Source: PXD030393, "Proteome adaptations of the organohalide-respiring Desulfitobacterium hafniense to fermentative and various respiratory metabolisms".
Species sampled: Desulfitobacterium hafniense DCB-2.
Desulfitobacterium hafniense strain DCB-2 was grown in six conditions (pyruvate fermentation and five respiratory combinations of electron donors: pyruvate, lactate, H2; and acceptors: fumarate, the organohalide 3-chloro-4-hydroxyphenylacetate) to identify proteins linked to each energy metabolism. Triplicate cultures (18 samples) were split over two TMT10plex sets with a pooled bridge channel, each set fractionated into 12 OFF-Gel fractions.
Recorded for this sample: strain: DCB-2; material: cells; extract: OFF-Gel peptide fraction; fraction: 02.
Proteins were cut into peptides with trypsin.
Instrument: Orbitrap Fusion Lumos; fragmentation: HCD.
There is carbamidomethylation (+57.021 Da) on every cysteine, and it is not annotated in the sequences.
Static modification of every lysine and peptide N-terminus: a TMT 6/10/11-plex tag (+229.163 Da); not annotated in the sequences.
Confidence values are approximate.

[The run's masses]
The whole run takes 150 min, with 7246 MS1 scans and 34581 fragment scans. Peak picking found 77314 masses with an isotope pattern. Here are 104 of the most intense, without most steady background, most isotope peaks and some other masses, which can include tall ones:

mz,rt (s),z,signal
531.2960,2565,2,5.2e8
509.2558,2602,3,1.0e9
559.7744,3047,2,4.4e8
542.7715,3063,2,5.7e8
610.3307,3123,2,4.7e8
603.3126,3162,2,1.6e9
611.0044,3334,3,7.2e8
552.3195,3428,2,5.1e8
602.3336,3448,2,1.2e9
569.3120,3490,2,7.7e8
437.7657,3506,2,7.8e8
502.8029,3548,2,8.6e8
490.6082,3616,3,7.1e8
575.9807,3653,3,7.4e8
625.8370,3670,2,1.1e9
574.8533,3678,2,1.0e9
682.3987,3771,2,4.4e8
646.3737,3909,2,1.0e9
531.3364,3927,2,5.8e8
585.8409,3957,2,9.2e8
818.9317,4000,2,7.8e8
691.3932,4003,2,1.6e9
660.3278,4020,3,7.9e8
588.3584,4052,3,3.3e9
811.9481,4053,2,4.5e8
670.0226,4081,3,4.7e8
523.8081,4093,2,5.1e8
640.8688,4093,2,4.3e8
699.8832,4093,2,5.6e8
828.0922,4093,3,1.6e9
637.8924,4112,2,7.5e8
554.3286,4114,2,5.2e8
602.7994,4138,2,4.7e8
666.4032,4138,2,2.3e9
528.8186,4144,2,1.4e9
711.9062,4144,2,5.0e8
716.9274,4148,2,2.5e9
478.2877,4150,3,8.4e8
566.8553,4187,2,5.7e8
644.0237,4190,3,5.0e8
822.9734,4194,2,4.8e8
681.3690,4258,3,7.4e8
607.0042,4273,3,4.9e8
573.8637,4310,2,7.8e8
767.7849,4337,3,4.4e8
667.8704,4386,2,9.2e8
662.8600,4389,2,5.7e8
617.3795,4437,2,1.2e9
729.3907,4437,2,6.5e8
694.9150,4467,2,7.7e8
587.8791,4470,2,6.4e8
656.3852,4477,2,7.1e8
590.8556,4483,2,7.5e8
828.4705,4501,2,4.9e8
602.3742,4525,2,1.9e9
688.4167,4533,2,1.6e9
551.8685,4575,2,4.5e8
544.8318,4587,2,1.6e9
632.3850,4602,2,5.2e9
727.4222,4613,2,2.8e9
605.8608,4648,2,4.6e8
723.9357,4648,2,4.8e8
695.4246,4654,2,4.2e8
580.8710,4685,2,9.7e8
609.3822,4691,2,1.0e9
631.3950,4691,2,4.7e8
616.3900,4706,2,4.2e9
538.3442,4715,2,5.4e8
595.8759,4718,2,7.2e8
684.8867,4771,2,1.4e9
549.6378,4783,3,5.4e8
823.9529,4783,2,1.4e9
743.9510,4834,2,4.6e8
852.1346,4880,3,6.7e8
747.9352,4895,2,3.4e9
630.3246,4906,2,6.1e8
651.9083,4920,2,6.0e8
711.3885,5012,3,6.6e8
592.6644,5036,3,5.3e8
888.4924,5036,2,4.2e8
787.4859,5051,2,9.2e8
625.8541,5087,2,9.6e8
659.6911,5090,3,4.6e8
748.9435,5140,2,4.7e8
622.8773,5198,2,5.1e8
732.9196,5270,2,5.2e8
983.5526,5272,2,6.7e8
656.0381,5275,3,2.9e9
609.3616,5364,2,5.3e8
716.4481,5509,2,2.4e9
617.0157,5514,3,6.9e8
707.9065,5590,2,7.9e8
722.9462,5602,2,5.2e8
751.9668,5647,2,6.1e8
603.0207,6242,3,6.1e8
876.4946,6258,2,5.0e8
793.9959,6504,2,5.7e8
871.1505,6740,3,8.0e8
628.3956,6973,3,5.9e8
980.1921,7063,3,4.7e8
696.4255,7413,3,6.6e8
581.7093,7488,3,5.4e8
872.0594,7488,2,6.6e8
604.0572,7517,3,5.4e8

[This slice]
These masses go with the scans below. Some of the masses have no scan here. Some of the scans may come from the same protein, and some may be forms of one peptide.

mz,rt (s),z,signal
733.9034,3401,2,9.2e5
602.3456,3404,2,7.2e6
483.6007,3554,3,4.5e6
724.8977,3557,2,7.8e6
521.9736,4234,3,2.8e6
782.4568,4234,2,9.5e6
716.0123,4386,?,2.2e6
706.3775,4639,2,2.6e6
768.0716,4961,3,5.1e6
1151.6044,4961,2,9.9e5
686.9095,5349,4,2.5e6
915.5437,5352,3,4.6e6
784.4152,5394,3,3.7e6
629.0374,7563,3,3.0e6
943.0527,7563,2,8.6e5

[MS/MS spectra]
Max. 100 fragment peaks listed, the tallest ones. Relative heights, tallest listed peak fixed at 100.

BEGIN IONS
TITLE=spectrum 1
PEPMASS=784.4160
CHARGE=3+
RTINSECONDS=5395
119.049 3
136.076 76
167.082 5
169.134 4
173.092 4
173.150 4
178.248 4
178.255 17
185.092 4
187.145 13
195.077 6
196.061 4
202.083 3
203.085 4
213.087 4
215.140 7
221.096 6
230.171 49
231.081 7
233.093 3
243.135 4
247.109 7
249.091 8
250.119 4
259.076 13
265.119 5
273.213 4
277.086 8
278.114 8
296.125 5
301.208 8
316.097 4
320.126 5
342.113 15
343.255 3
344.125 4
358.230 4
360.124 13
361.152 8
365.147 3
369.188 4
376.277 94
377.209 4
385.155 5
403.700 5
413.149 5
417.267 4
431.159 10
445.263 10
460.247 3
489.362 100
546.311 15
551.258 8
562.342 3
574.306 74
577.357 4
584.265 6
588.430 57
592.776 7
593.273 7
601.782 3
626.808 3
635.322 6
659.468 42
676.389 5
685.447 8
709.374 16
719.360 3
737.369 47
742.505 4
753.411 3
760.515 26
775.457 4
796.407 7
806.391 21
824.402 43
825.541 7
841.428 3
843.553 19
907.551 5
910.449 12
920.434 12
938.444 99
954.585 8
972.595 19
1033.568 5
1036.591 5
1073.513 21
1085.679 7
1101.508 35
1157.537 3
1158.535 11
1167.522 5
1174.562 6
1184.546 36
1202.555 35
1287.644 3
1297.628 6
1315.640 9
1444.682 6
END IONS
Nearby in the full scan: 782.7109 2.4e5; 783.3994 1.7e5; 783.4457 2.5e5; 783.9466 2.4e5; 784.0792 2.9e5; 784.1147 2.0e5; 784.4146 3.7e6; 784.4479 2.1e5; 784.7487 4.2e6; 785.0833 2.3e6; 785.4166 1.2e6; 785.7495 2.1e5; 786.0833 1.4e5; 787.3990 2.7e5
Suggested sequence: AGSEYSNYTIEM[+15.9949]TAVLK
Assignment confidence: firm, 99%
Identified fragments: {"376.277": "y1", "489.362": "y2", "588.430": "y3", "659.468": "y4", "760.515": "y5", "907.551": "y6", "1036.591": "y7", "301.208": "b1", "358.230": "b2", "445.263": "b3", "574.306": "b4", "737.369": "b5", "824.402": "b6", "938.444": "b7", "1101.508": "b8", "1202.555": "b9", "1315.640": "b10", "1444.682": "b11", "742.505": "y5-H2O", "843.553": "y6-CH4SO", "972.595": "y7-CH4SO", "1085.679": "y8-CH4SO", "719.360": "b5-H2O", "806.391": "b6-H2O", "920.434": "b7-H2O", "1184.546": "b9-H2O", "1297.628": "b10-H2O", "273.213": "a1", "417.267": "a3", "546.311": "a4", "709.374": "a5", "796.407": "a6", "910.449": "a7", "1073.513": "a8", "1174.562": "a9", "1287.644": "a10", "173.092": "int. TA", "187.145": "int. TI-CO", "202.083": "int. SN", "215.140": "int. TI", "221.096": "int. M[+15.9949]T-CO", "231.081": "int. M[+15.9949]T-H2O", "243.135": "int. IE", "247.109": "int. YT-H2O", "249.091": "int. M[+15.9949]T", "250.119": "int. NY-CO", "259.076": "int. EM[+15.9949]-H2O", "265.119": "int. YT", "277.086": "int. EM[+15.9949]", "278.114": "int. NY", "320.126": "int. M[+15.9949]TA", "365.147": "int. YSN", "136.076": "Imm-Y", "230.171": "whole tag"}

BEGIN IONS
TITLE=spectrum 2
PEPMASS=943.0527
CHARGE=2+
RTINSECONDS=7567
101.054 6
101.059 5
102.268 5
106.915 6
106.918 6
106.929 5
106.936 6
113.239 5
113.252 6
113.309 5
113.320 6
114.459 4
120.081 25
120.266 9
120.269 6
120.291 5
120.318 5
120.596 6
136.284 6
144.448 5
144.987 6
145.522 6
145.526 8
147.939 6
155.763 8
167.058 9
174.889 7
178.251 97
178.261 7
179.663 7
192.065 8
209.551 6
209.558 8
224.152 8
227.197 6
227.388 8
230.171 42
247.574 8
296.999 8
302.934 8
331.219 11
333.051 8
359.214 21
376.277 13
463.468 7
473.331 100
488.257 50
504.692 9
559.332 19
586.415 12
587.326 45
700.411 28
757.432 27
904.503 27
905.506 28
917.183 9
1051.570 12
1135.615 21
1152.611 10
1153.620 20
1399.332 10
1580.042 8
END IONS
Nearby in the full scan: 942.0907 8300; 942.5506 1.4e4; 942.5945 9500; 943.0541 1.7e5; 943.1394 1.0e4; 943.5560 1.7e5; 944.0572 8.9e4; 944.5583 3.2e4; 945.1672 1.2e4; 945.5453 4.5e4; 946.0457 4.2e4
Suggested sequence: EEVLGFFTFLPK
Assignment confidence: firm, 99%
Identified fragments: {"376.277": "y1", "473.331": "y2", "586.415": "y3", "359.214": "b1", "488.257": "b2", "587.326": "b3", "700.411": "b4", "757.432": "b5", "904.503": "b6", "1051.570": "b7", "1152.611": "b8", "331.219": "a1", "559.332": "a3", "120.081": "Imm-F", "230.171": "whole tag", "905.506": "b6 isotope"}

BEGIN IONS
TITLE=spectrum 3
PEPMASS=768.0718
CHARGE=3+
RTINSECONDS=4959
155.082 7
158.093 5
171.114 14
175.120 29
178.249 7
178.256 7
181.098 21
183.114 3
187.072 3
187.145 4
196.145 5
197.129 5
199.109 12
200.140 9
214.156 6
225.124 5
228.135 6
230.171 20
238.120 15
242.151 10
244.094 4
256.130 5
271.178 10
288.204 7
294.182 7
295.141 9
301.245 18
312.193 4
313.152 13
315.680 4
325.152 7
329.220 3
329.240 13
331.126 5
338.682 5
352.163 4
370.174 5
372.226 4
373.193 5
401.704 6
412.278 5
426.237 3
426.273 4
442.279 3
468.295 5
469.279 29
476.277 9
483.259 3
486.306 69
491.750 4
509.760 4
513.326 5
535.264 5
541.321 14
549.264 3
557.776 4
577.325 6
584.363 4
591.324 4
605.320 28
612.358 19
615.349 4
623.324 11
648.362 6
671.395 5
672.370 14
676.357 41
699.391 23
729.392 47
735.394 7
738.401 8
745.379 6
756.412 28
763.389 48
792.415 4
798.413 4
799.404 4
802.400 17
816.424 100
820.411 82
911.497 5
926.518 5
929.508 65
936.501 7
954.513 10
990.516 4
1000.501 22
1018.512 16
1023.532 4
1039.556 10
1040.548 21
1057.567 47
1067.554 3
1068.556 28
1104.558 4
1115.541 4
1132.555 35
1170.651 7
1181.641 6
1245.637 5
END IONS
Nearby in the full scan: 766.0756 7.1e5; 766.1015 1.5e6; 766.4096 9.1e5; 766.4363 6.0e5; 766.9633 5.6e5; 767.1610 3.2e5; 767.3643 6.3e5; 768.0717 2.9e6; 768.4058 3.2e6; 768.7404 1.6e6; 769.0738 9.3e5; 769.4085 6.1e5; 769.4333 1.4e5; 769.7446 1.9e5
Suggested sequence: VM[+15.9949]EASGPTNIQLSGGEPTLR
Assignment confidence: firm, 99%
Identified fragments: {"175.120": "y1", "288.204": "y2", "486.306": "y4", "615.349": "y5", "672.370": "y6", "729.392": "y7", "816.424": "y8", "929.508": "y9", "1057.567": "y10", "1170.651": "y11", "329.240": "b1", "476.277": "b2", "605.320": "b3", "676.357": "b4", "763.389": "b5", "820.411": "b6", "1018.512": "b8", "1132.555": "b9", "1245.637": "b10", "158.093": "y1-NH3", "271.178": "y2-NH3", "372.226": "y3-NH3", "468.295": "y4-H2O", "469.279": "y4-NH3", "798.413": "y8-H2O", "799.404": "y8-NH3", "911.497": "y9-H2O", "1039.556": "y10-H2O", "1040.548": "y10-NH3", "412.278": "b2-CH4SO", "541.321": "b3-CH4SO", "612.358": "b4-CH4SO", "699.391": "b5-CH4SO", "745.379": "b5-H2O", "756.412": "b6-CH4SO", "802.400": "b6-H2O", "954.513": "b8-CH4SO", "1000.501": "b8-H2O", "1068.556": "b9-CH4SO", "1181.641": "b10-CH4SO", "301.245": "a1", "577.325": "a3", "648.362": "a4", "735.394": "a5", "792.415": "a6", "990.516": "a8", "1104.558": "a9", "155.082": "int. GP", "171.114": "int. PT-CO", "181.098": "int. PT-H2O", "187.072": "int. GE", "199.109": "int. PT", "200.140": "int. NI-CO", "214.156": "int. IQ-CO", "228.135": "int. NI", "238.120": "int. GPT-H2O", "242.151": "int. IQ", "244.094": "int. GGE", "256.130": "int. GPT", "294.182": "int. PTL-H2O", "295.141": "int. PTN-H2O", "312.193": "int. PTL", "313.152": "int. PTN", "331.126": "int. SGGE", "370.174": "int. GPTN", "426.237": "int. PTNI", "230.171": "whole tag"}

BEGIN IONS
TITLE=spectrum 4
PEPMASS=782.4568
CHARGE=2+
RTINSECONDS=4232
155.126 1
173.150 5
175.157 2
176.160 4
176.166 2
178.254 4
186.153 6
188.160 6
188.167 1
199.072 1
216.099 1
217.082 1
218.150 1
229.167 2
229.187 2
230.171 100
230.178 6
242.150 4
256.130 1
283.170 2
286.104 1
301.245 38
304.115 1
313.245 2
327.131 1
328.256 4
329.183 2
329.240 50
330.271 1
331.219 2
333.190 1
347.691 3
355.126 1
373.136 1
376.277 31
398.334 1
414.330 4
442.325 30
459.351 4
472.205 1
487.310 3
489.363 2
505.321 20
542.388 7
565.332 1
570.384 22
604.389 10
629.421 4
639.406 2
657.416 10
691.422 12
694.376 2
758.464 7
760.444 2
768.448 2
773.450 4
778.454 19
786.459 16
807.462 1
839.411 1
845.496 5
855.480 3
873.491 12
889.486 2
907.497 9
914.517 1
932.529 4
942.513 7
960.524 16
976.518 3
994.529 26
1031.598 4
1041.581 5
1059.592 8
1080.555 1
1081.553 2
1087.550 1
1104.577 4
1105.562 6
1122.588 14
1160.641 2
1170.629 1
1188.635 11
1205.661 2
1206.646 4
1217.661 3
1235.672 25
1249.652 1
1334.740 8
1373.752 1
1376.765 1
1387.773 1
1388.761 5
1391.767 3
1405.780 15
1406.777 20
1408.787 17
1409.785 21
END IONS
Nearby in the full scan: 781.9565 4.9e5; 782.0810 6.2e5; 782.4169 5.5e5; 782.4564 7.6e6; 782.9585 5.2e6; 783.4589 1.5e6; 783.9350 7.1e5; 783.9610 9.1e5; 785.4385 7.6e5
Suggested sequence: VLQSESSVEK
Assignment confidence: firm, 99%
Identified fragments: {"376.277": "y1", "505.321": "y2", "604.389": "y3", "691.422": "y4", "778.454": "y5", "907.497": "y6", "994.529": "y7", "1122.588": "y8", "1235.672": "y9", "329.240": "b1", "442.325": "b2", "570.384": "b3", "657.416": "b4", "786.459": "b5", "873.491": "b6", "960.524": "b7", "1059.592": "b8", "1188.635": "b9", "487.310": "y2-H2O", "760.444": "y5-H2O", "889.486": "y6-H2O", "976.518": "y7-H2O", "1104.577": "y8-H2O", "1105.562": "y8-NH3", "1217.661": "y9-H2O", "639.406": "b4-H2O", "768.448": "b5-H2O", "855.480": "b6-H2O", "942.513": "b7-H2O", "1041.581": "b8-H2O", "1170.629": "b9-H2O", "301.245": "a1", "414.330": "a2", "542.388": "a3", "629.421": "a4", "758.464": "a5", "845.496": "a6", "932.529": "a7", "1031.598": "a8", "1160.641": "a9", "773.450": "p-H2O²⁺", "199.072": "int. SE-H2O", "216.099": "int. QS", "217.082": "int. SE", "242.150": "int. LQ", "286.104": "int. SES-H2O", "304.115": "int. SES", "329.183": "int. LQS", "230.171": "whole tag"}

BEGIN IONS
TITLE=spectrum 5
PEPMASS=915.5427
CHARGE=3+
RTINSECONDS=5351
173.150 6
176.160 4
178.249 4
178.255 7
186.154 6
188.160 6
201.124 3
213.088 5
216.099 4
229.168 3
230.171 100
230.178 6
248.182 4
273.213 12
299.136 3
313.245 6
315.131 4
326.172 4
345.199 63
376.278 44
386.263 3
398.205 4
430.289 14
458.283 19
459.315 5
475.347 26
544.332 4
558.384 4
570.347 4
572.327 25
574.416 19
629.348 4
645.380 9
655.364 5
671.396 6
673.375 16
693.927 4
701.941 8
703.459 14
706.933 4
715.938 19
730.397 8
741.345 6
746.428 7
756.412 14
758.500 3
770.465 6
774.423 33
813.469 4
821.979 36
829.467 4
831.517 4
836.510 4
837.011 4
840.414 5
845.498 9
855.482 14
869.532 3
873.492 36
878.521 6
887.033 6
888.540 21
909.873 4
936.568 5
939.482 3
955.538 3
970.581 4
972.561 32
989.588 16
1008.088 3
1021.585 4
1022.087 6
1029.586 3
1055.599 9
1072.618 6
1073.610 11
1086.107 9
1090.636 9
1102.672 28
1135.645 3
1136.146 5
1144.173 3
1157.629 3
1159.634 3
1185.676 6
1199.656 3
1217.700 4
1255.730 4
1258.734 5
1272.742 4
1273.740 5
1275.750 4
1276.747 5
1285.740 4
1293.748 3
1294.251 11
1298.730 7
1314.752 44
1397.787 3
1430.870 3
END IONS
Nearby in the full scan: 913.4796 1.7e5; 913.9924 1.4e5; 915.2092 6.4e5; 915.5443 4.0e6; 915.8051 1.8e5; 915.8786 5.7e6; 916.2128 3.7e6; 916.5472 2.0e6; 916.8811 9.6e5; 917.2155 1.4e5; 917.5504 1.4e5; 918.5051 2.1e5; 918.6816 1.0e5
Suggested sequence: DINTTVVTKPDLTGQEVVK
Assignment confidence: firm, 99%
Identified fragments: {"376.278": "y1", "475.347": "y2", "574.416": "y3", "703.459": "y4", "831.517": "y5", "888.540": "y6", "989.588": "y7", "1102.672": "y8", "1217.700": "y9", "1314.752": "y10", "836.510": "y11²⁺", "887.033": "y12²⁺", "936.568": "y13²⁺", "1144.173": "y17²⁺", "345.199": "b1", "458.283": "b2", "572.327": "b3", "673.375": "b4", "774.423": "b5", "873.492": "b6", "972.561": "b7", "1073.610": "b8", "1430.870": "b9", "715.938": "b9²⁺", "821.979": "b11²⁺", "878.521": "b12²⁺", "1021.585": "b15²⁺", "1086.107": "b16²⁺", "1135.645": "b17²⁺", "655.364": "b4-H2O", "756.412": "b5-H2O", "855.482": "b6-H2O", "955.538": "b7-NH3", "1055.599": "b8-H2O", "706.933": "b9-H2O²⁺", "813.469": "b11-NH3²⁺", "430.289": "a2", "544.332": "a3", "645.380": "a4", "746.428": "a5", "845.498": "a6", "909.873": "p-NH3³⁺", "201.124": "int. TV", "213.088": "int. PD", "216.099": "int. NT", "315.131": "int. GQE", "326.172": "int. PDL", "459.315": "int. TK", "558.384": "int. VTK", "570.347": "int. KPD", "671.396": "int. TKPD", "230.171": "whole tag", "837.011": "y11²⁺ isotope", "1022.087": "b15²⁺ isotope", "1136.146": "b17²⁺ isotope"}

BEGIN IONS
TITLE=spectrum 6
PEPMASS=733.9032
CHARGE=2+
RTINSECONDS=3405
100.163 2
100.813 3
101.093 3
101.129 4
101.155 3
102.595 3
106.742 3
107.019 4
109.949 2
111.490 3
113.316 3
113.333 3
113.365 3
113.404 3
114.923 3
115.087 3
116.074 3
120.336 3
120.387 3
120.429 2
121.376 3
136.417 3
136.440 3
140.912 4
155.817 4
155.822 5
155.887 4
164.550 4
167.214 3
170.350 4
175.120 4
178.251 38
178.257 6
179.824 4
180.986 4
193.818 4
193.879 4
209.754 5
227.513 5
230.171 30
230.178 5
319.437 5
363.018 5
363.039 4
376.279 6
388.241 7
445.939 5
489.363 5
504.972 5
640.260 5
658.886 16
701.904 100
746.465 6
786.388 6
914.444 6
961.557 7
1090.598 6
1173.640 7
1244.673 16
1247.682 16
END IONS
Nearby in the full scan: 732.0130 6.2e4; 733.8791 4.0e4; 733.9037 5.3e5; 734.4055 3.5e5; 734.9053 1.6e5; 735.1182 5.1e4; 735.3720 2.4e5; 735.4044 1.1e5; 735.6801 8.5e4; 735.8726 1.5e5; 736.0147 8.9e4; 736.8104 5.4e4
Suggested sequence: M[+15.9949]ESQEQLK
Assignment confidence: fair, 80%
Identified fragments: {"376.279": "y1", "489.363": "y2", "746.465": "y4", "961.557": "y6", "1090.598": "y7", "786.388": "b5-CH4SO", "914.444": "b6-CH4SO", "701.904": "p-CH4SO²⁺", "230.171": "whole tag"}

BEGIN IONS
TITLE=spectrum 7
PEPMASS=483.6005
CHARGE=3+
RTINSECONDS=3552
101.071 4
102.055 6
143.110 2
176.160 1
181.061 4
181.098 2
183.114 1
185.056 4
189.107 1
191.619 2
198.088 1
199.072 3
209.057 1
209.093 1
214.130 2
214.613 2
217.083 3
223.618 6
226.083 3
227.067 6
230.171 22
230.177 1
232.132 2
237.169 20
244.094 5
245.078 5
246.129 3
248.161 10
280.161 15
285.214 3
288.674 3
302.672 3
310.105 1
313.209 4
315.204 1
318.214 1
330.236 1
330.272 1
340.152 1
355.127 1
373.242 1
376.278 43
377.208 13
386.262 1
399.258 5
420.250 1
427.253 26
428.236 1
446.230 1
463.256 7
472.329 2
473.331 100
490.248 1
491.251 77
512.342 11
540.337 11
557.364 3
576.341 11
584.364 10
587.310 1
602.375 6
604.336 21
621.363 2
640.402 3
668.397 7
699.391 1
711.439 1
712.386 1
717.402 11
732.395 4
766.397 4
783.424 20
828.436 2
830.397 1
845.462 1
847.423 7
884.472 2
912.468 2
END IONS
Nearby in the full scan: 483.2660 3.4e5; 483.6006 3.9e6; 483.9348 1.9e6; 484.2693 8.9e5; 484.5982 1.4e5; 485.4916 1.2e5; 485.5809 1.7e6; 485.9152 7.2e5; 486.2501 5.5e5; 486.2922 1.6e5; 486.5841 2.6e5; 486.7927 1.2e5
Suggested sequence: M[+15.9949]NLQDEPK
Assignment confidence: firm, 99%
Identified fragments: {"376.278": "y1", "473.331": "y2", "237.169": "y2²⁺", "602.375": "y3", "717.402": "y4", "845.462": "y5", "377.208": "b1", "491.251": "b2", "604.336": "b3", "732.395": "b4", "847.423": "b5", "584.364": "y3-H2O", "699.391": "y4-H2O", "828.436": "y5-NH3", "427.253": "b2-CH4SO", "540.337": "b3-CH4SO", "587.310": "b3-NH3", "668.397": "b4-CH4SO", "783.424": "b5-CH4SO", "830.397": "b5-NH3", "912.468": "b6-CH4SO", "463.256": "a2", "576.341": "a3", "217.083": "int. DE-CO", "227.067": "int. DE-H2O", "244.094": "int. QD", "245.078": "int. DE", "101.071": "Imm-Q", "102.055": "Imm-E", "230.171": "whole tag"}

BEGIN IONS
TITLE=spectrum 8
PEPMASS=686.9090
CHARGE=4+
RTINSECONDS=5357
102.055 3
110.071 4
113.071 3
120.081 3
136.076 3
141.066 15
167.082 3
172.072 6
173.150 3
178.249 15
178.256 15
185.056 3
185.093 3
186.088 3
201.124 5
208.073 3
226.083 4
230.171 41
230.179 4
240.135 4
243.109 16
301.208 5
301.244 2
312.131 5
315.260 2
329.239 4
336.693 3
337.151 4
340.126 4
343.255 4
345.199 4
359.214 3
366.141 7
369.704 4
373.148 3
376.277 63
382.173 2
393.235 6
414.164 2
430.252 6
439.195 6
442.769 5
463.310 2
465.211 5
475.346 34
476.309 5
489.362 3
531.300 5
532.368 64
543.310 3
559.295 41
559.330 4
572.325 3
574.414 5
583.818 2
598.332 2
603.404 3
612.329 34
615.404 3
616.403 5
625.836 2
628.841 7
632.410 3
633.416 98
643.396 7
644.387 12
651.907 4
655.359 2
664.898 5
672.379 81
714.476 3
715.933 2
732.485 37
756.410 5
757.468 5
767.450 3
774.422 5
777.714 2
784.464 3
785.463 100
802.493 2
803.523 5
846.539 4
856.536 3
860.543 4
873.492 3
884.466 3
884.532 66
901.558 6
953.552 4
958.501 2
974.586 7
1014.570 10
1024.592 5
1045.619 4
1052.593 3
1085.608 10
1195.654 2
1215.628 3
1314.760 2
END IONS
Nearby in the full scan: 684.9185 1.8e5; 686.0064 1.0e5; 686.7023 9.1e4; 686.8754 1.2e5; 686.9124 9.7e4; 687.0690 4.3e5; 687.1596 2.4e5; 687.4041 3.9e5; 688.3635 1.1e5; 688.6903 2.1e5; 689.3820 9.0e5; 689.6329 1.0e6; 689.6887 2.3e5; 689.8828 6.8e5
Same neutral mass as scan 5, at another charge and at about the same time. Shared peaks include scan 5's b3, b5, b6, b9²⁺, y1, y2, y3 and y10.
Suggested sequence: DINTTVVTKPDLTGQEVVK
Assignment confidence: good, 90%
Identified fragments: {"376.277": "y1", "475.346": "y2", "574.414": "y3", "1314.760": "y10", "345.199": "b1", "572.325": "b3", "774.422": "b5", "873.492": "b6", "715.933": "b9²⁺", "655.359": "b4-H2O", "756.410": "b5-H2O", "102.055": "Imm-E", "230.171": "whole tag"}

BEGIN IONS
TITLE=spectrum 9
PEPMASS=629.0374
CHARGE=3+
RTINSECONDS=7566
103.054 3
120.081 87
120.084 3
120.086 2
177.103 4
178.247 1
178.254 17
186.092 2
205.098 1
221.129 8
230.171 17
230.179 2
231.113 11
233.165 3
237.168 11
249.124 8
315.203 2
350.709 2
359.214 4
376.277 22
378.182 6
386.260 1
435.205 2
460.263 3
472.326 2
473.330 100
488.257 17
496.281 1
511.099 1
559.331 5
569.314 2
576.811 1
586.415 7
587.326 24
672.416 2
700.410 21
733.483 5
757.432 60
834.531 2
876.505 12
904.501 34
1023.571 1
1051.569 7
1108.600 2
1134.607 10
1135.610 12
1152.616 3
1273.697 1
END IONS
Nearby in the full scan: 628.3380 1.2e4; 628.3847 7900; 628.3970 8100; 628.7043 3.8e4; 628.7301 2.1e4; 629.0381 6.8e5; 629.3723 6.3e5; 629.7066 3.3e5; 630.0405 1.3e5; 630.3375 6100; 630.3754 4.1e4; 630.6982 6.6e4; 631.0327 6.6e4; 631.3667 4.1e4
The same neutral mass as scan 2, in a different charge state and at about the same time. Shared peaks include that scan's b4, b5, b6, b7, b8, y1, y2 and y3.
Suggested sequence: EEVLGFFTFLPK
Assignment confidence: firm, 99%
Identified fragments: {"376.277": "y1", "473.330": "y2", "237.168": "y2²⁺", "586.415": "y3", "733.483": "y4", "834.531": "y5", "359.214": "b1", "488.257": "b2", "587.326": "b3", "700.410": "b4", "757.432": "b5", "904.501": "b6", "1051.569": "b7", "1152.616": "b8", "569.314": "b3-H2O", "1134.607": "b8-H2O", "460.263": "a2", "559.331": "a3", "672.416": "a4", "876.505": "a6", "1023.571": "a7", "177.103": "int. GF-CO", "205.098": "int. GF", "221.129": "int. FT-CO", "231.113": "int. FT-H2O", "249.124": "int. FT", "120.081": "Imm-F", "230.171": "whole tag", "1135.610": "b8-H2O isotope"}

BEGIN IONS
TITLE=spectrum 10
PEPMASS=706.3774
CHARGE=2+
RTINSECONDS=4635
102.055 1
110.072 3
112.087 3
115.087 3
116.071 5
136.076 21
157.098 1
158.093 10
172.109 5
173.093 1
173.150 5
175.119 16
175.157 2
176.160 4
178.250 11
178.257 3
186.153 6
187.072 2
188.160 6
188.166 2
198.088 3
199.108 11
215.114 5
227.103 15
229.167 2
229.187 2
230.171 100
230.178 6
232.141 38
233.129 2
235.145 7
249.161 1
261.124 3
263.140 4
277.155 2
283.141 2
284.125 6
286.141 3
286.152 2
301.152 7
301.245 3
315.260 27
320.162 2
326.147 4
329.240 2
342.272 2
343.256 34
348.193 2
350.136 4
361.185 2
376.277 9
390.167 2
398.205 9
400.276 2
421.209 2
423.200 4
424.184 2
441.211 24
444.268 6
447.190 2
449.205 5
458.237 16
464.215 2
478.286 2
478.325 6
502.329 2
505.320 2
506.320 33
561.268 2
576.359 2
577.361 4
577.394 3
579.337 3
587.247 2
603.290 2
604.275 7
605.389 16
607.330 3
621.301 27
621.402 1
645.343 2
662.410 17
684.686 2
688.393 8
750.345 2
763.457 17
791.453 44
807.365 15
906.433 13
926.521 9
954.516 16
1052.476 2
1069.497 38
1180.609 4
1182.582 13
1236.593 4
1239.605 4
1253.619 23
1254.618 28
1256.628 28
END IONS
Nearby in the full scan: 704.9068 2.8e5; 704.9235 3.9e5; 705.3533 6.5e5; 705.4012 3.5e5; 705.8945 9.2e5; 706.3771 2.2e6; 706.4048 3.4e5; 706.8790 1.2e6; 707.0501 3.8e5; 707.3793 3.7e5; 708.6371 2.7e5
Suggested sequence: IYVGEYPEGR
Assignment confidence: firm, 99%
Identified fragments: {"175.119": "y1", "232.141": "y2", "361.185": "y3", "458.237": "y4", "621.301": "y5", "750.345": "y6", "807.365": "y7", "906.433": "y8", "1069.497": "y9", "343.256": "b1", "506.320": "b2", "605.389": "b3", "662.410": "b4", "791.453": "b5", "954.516": "b6", "1180.609": "b8", "158.093": "y1-NH3", "215.114": "y2-NH3", "441.211": "y4-NH3", "603.290": "y5-H2O", "604.275": "y5-NH3", "1052.476": "y9-NH3", "315.260": "a1", "478.325": "a2", "577.394": "a3", "763.457": "a5", "926.521": "a6", "157.098": "int. VG", "187.072": "int. GE", "199.108": "int. PE-CO", "227.103": "int. PE", "233.129": "int. YP-CO", "235.145": "int. YV-CO", "261.124": "int. YP", "263.140": "int. YV", "284.125": "int. PEG", "286.141": "int. VGE", "320.162": "int. YVG", "350.136": "int. GEY", "390.167": "int. EYP", "447.190": "int. GEYP", "449.205": "int. YVGE", "102.055": "Imm-E", "112.087": "Imm-R-NH3", "136.076": "Imm-Y", "230.171": "whole tag"}

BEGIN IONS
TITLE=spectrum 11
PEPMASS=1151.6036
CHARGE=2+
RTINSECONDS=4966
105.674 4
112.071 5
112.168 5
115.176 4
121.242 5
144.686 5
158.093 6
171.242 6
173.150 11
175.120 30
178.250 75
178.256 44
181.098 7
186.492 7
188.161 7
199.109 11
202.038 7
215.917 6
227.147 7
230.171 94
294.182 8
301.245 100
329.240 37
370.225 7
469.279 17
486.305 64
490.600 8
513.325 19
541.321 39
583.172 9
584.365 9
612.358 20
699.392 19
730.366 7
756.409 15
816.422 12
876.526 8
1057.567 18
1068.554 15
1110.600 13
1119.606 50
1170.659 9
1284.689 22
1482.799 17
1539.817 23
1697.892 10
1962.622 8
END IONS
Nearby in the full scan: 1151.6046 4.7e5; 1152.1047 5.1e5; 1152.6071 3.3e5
The same neutral mass as scan 3, in a different charge state and at about the same time. Recurring here: scan 3's b1, y1, y4, y8, y10 and y11.
Suggested sequence: VM[+15.9949]EASGPTNIQLSGGEPTLR
Assignment confidence: firm, 99%
Identified fragments: {"175.120": "y1", "486.305": "y4", "816.422": "y8", "1057.567": "y10", "1170.659": "y11", "1284.689": "y12", "1482.799": "y14", "1539.817": "y15", "1697.892": "y17", "329.240": "b1", "158.093": "y1-NH3", "469.279": "y4-NH3", "541.321": "b3-CH4SO", "612.358": "b4-CH4SO", "699.392": "b5-CH4SO", "756.409": "b6-CH4SO", "1068.554": "b9-CH4SO", "301.245": "a1", "1119.606": "p-CH4SO²⁺", "230.171": "whole tag"}

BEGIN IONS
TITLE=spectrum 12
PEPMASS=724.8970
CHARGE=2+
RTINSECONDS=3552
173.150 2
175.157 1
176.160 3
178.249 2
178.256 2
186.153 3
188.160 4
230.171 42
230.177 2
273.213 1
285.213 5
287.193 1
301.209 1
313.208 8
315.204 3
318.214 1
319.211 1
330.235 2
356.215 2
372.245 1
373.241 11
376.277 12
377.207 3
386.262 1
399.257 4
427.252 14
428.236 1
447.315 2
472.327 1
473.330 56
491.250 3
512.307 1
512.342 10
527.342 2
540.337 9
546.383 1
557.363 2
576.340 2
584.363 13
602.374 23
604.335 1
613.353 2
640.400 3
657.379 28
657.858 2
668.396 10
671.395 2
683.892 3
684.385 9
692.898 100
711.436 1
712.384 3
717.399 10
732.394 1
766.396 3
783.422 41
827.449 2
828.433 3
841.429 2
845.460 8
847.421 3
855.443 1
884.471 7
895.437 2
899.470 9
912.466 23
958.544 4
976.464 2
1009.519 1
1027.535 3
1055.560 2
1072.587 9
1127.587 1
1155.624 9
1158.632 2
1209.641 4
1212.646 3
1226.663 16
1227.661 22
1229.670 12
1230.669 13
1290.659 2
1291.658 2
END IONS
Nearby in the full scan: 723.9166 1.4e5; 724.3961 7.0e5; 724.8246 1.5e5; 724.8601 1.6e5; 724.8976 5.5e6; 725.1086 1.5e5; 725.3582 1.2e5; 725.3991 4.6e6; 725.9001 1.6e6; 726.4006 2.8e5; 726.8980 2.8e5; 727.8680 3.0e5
Same neutral mass as scan 7, in a different charge state and at about the same time. Shared peaks include scan 7's b3, b4, b5, y1, y2, y3, y4 and y5.
Suggested sequence: M[+15.9949]NLQDEPK
Assignment confidence: firm, 99%
Identified fragments: {"376.277": "y1", "473.330": "y2", "602.374": "y3", "717.399": "y4", "845.460": "y5", "958.544": "y6", "1072.587": "y7", "377.207": "b1", "491.250": "b2", "604.335": "b3", "732.394": "b4", "847.421": "b5", "976.464": "b6", "584.363": "y3-H2O", "827.449": "y5-H2O", "828.433": "y5-NH3", "1055.560": "y7-NH3", "427.252": "b2-CH4SO", "540.337": "b3-CH4SO", "668.396": "b4-CH4SO", "783.422": "b5-CH4SO", "912.466": "b6-CH4SO", "1009.519": "b7-CH4SO", "576.340": "a3", "692.898": "p-CH4SO²⁺", "230.171": "whole tag"}

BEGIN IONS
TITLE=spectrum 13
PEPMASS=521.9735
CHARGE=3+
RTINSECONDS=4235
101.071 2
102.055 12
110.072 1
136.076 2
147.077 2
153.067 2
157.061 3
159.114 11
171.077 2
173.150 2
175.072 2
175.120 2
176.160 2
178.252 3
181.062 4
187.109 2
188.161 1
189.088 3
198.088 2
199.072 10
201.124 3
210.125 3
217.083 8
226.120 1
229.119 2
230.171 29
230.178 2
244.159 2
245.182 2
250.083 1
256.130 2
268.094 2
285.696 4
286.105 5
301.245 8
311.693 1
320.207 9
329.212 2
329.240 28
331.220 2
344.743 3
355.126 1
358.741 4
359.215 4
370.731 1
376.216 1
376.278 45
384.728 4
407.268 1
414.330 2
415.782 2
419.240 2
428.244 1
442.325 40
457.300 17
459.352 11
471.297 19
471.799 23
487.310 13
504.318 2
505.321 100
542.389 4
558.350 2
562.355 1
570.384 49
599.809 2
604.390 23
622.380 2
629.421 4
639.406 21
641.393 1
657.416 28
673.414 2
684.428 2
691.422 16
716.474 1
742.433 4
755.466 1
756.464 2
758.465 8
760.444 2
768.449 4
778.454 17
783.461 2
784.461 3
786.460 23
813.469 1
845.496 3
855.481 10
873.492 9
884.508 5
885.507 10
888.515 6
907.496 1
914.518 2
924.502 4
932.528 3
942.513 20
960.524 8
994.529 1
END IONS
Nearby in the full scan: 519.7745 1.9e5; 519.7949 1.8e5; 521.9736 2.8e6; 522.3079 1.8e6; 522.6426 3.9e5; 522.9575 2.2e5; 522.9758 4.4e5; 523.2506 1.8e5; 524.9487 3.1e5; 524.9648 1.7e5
The same neutral mass as scan 4, in a different charge state and at about the same time. Recurring here: scan 4's b7, y1, y2, y3, y4, y5, y6 and y7.
Suggested sequence: VLQSESSVEK
Assignment confidence: firm, 99%
Identified fragments: {"376.278": "y1", "505.321": "y2", "604.390": "y3", "691.422": "y4", "778.454": "y5", "907.496": "y6", "994.529": "y7", "329.240": "b1", "442.325": "b2", "570.384": "b3", "657.416": "b4", "786.460": "b5", "873.492": "b6", "960.524": "b7", "487.310": "y2-H2O", "244.159": "y2-H2O²⁺", "673.414": "y4-H2O", "760.444": "y5-H2O", "639.406": "b4-H2O", "768.449": "b5-H2O", "855.481": "b6-H2O", "942.513": "b7-H2O", "301.245": "a1", "414.330": "a2", "542.389": "a3", "629.421": "a4", "758.465": "a5", "845.496": "a6", "932.528": "a7", "147.077": "int. SS-CO", "157.061": "int. SS-H2O", "159.114": "int. SV-CO", "175.072": "int. SS", "187.109": "int. SV", "189.088": "int. SE-CO", "199.072": "int. SE-H2O", "201.124": "int. VE-CO", "217.083": "int. SE", "229.119": "int. VE", "101.071": "Imm-Q", "102.055": "Imm-E", "230.171": "whole tag"}

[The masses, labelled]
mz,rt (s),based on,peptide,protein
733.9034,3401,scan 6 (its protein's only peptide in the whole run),M[+15.9949]ESQEQLK (uncertain),"histidine kinase (B8FR17), if the peptide is right (rests on one peptide)"
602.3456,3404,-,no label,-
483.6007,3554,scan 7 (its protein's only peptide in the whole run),M[+15.9949]NLQDEPK,Sporulation integral membrane protein YtvI (B8FR32) (rests on one peptide)
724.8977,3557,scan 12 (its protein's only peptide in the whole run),M[+15.9949]NLQDEPK,Sporulation integral membrane protein YtvI (B8FR32) (rests on one peptide)
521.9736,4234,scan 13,VLQSESSVEK,Uncharacterized protein (B8FYM3)
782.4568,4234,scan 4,VLQSESSVEK,Uncharacterized protein (B8FYM3)
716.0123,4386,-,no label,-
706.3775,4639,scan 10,IYVGEYPEGR,Uncharacterized protein (B8FYM3)
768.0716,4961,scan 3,VM[+15.9949]EASGPTNIQLSGGEPTLR,Radical SAM domain protein (B8G0A3)
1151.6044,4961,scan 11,VM[+15.9949]EASGPTNIQLSGGEPTLR,Radical SAM domain protein (B8G0A3)
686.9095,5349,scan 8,DINTTVVTKPDLTGQEVVK,Uncharacterized protein (B8FYM3)
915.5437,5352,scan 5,DINTTVVTKPDLTGQEVVK,Uncharacterized protein (B8FYM3)
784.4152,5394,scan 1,AGSEYSNYTIEM[+15.9949]TAVLK,Uncharacterized protein (B8FYM3)
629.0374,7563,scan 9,EEVLGFFTFLPK,PilT protein domain protein (B8G1T7)
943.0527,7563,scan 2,EEVLGFFTFLPK,PilT protein domain protein (B8G1T7)

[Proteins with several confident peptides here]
- Scans 1, 4, 5, 8, 10 and 13: 4 peptides of Uncharacterized protein (Dhaf_2923, B8FYM3). These scans cover residues 48-64, 69-78, 121-130 and 263-281 of its 415 residues.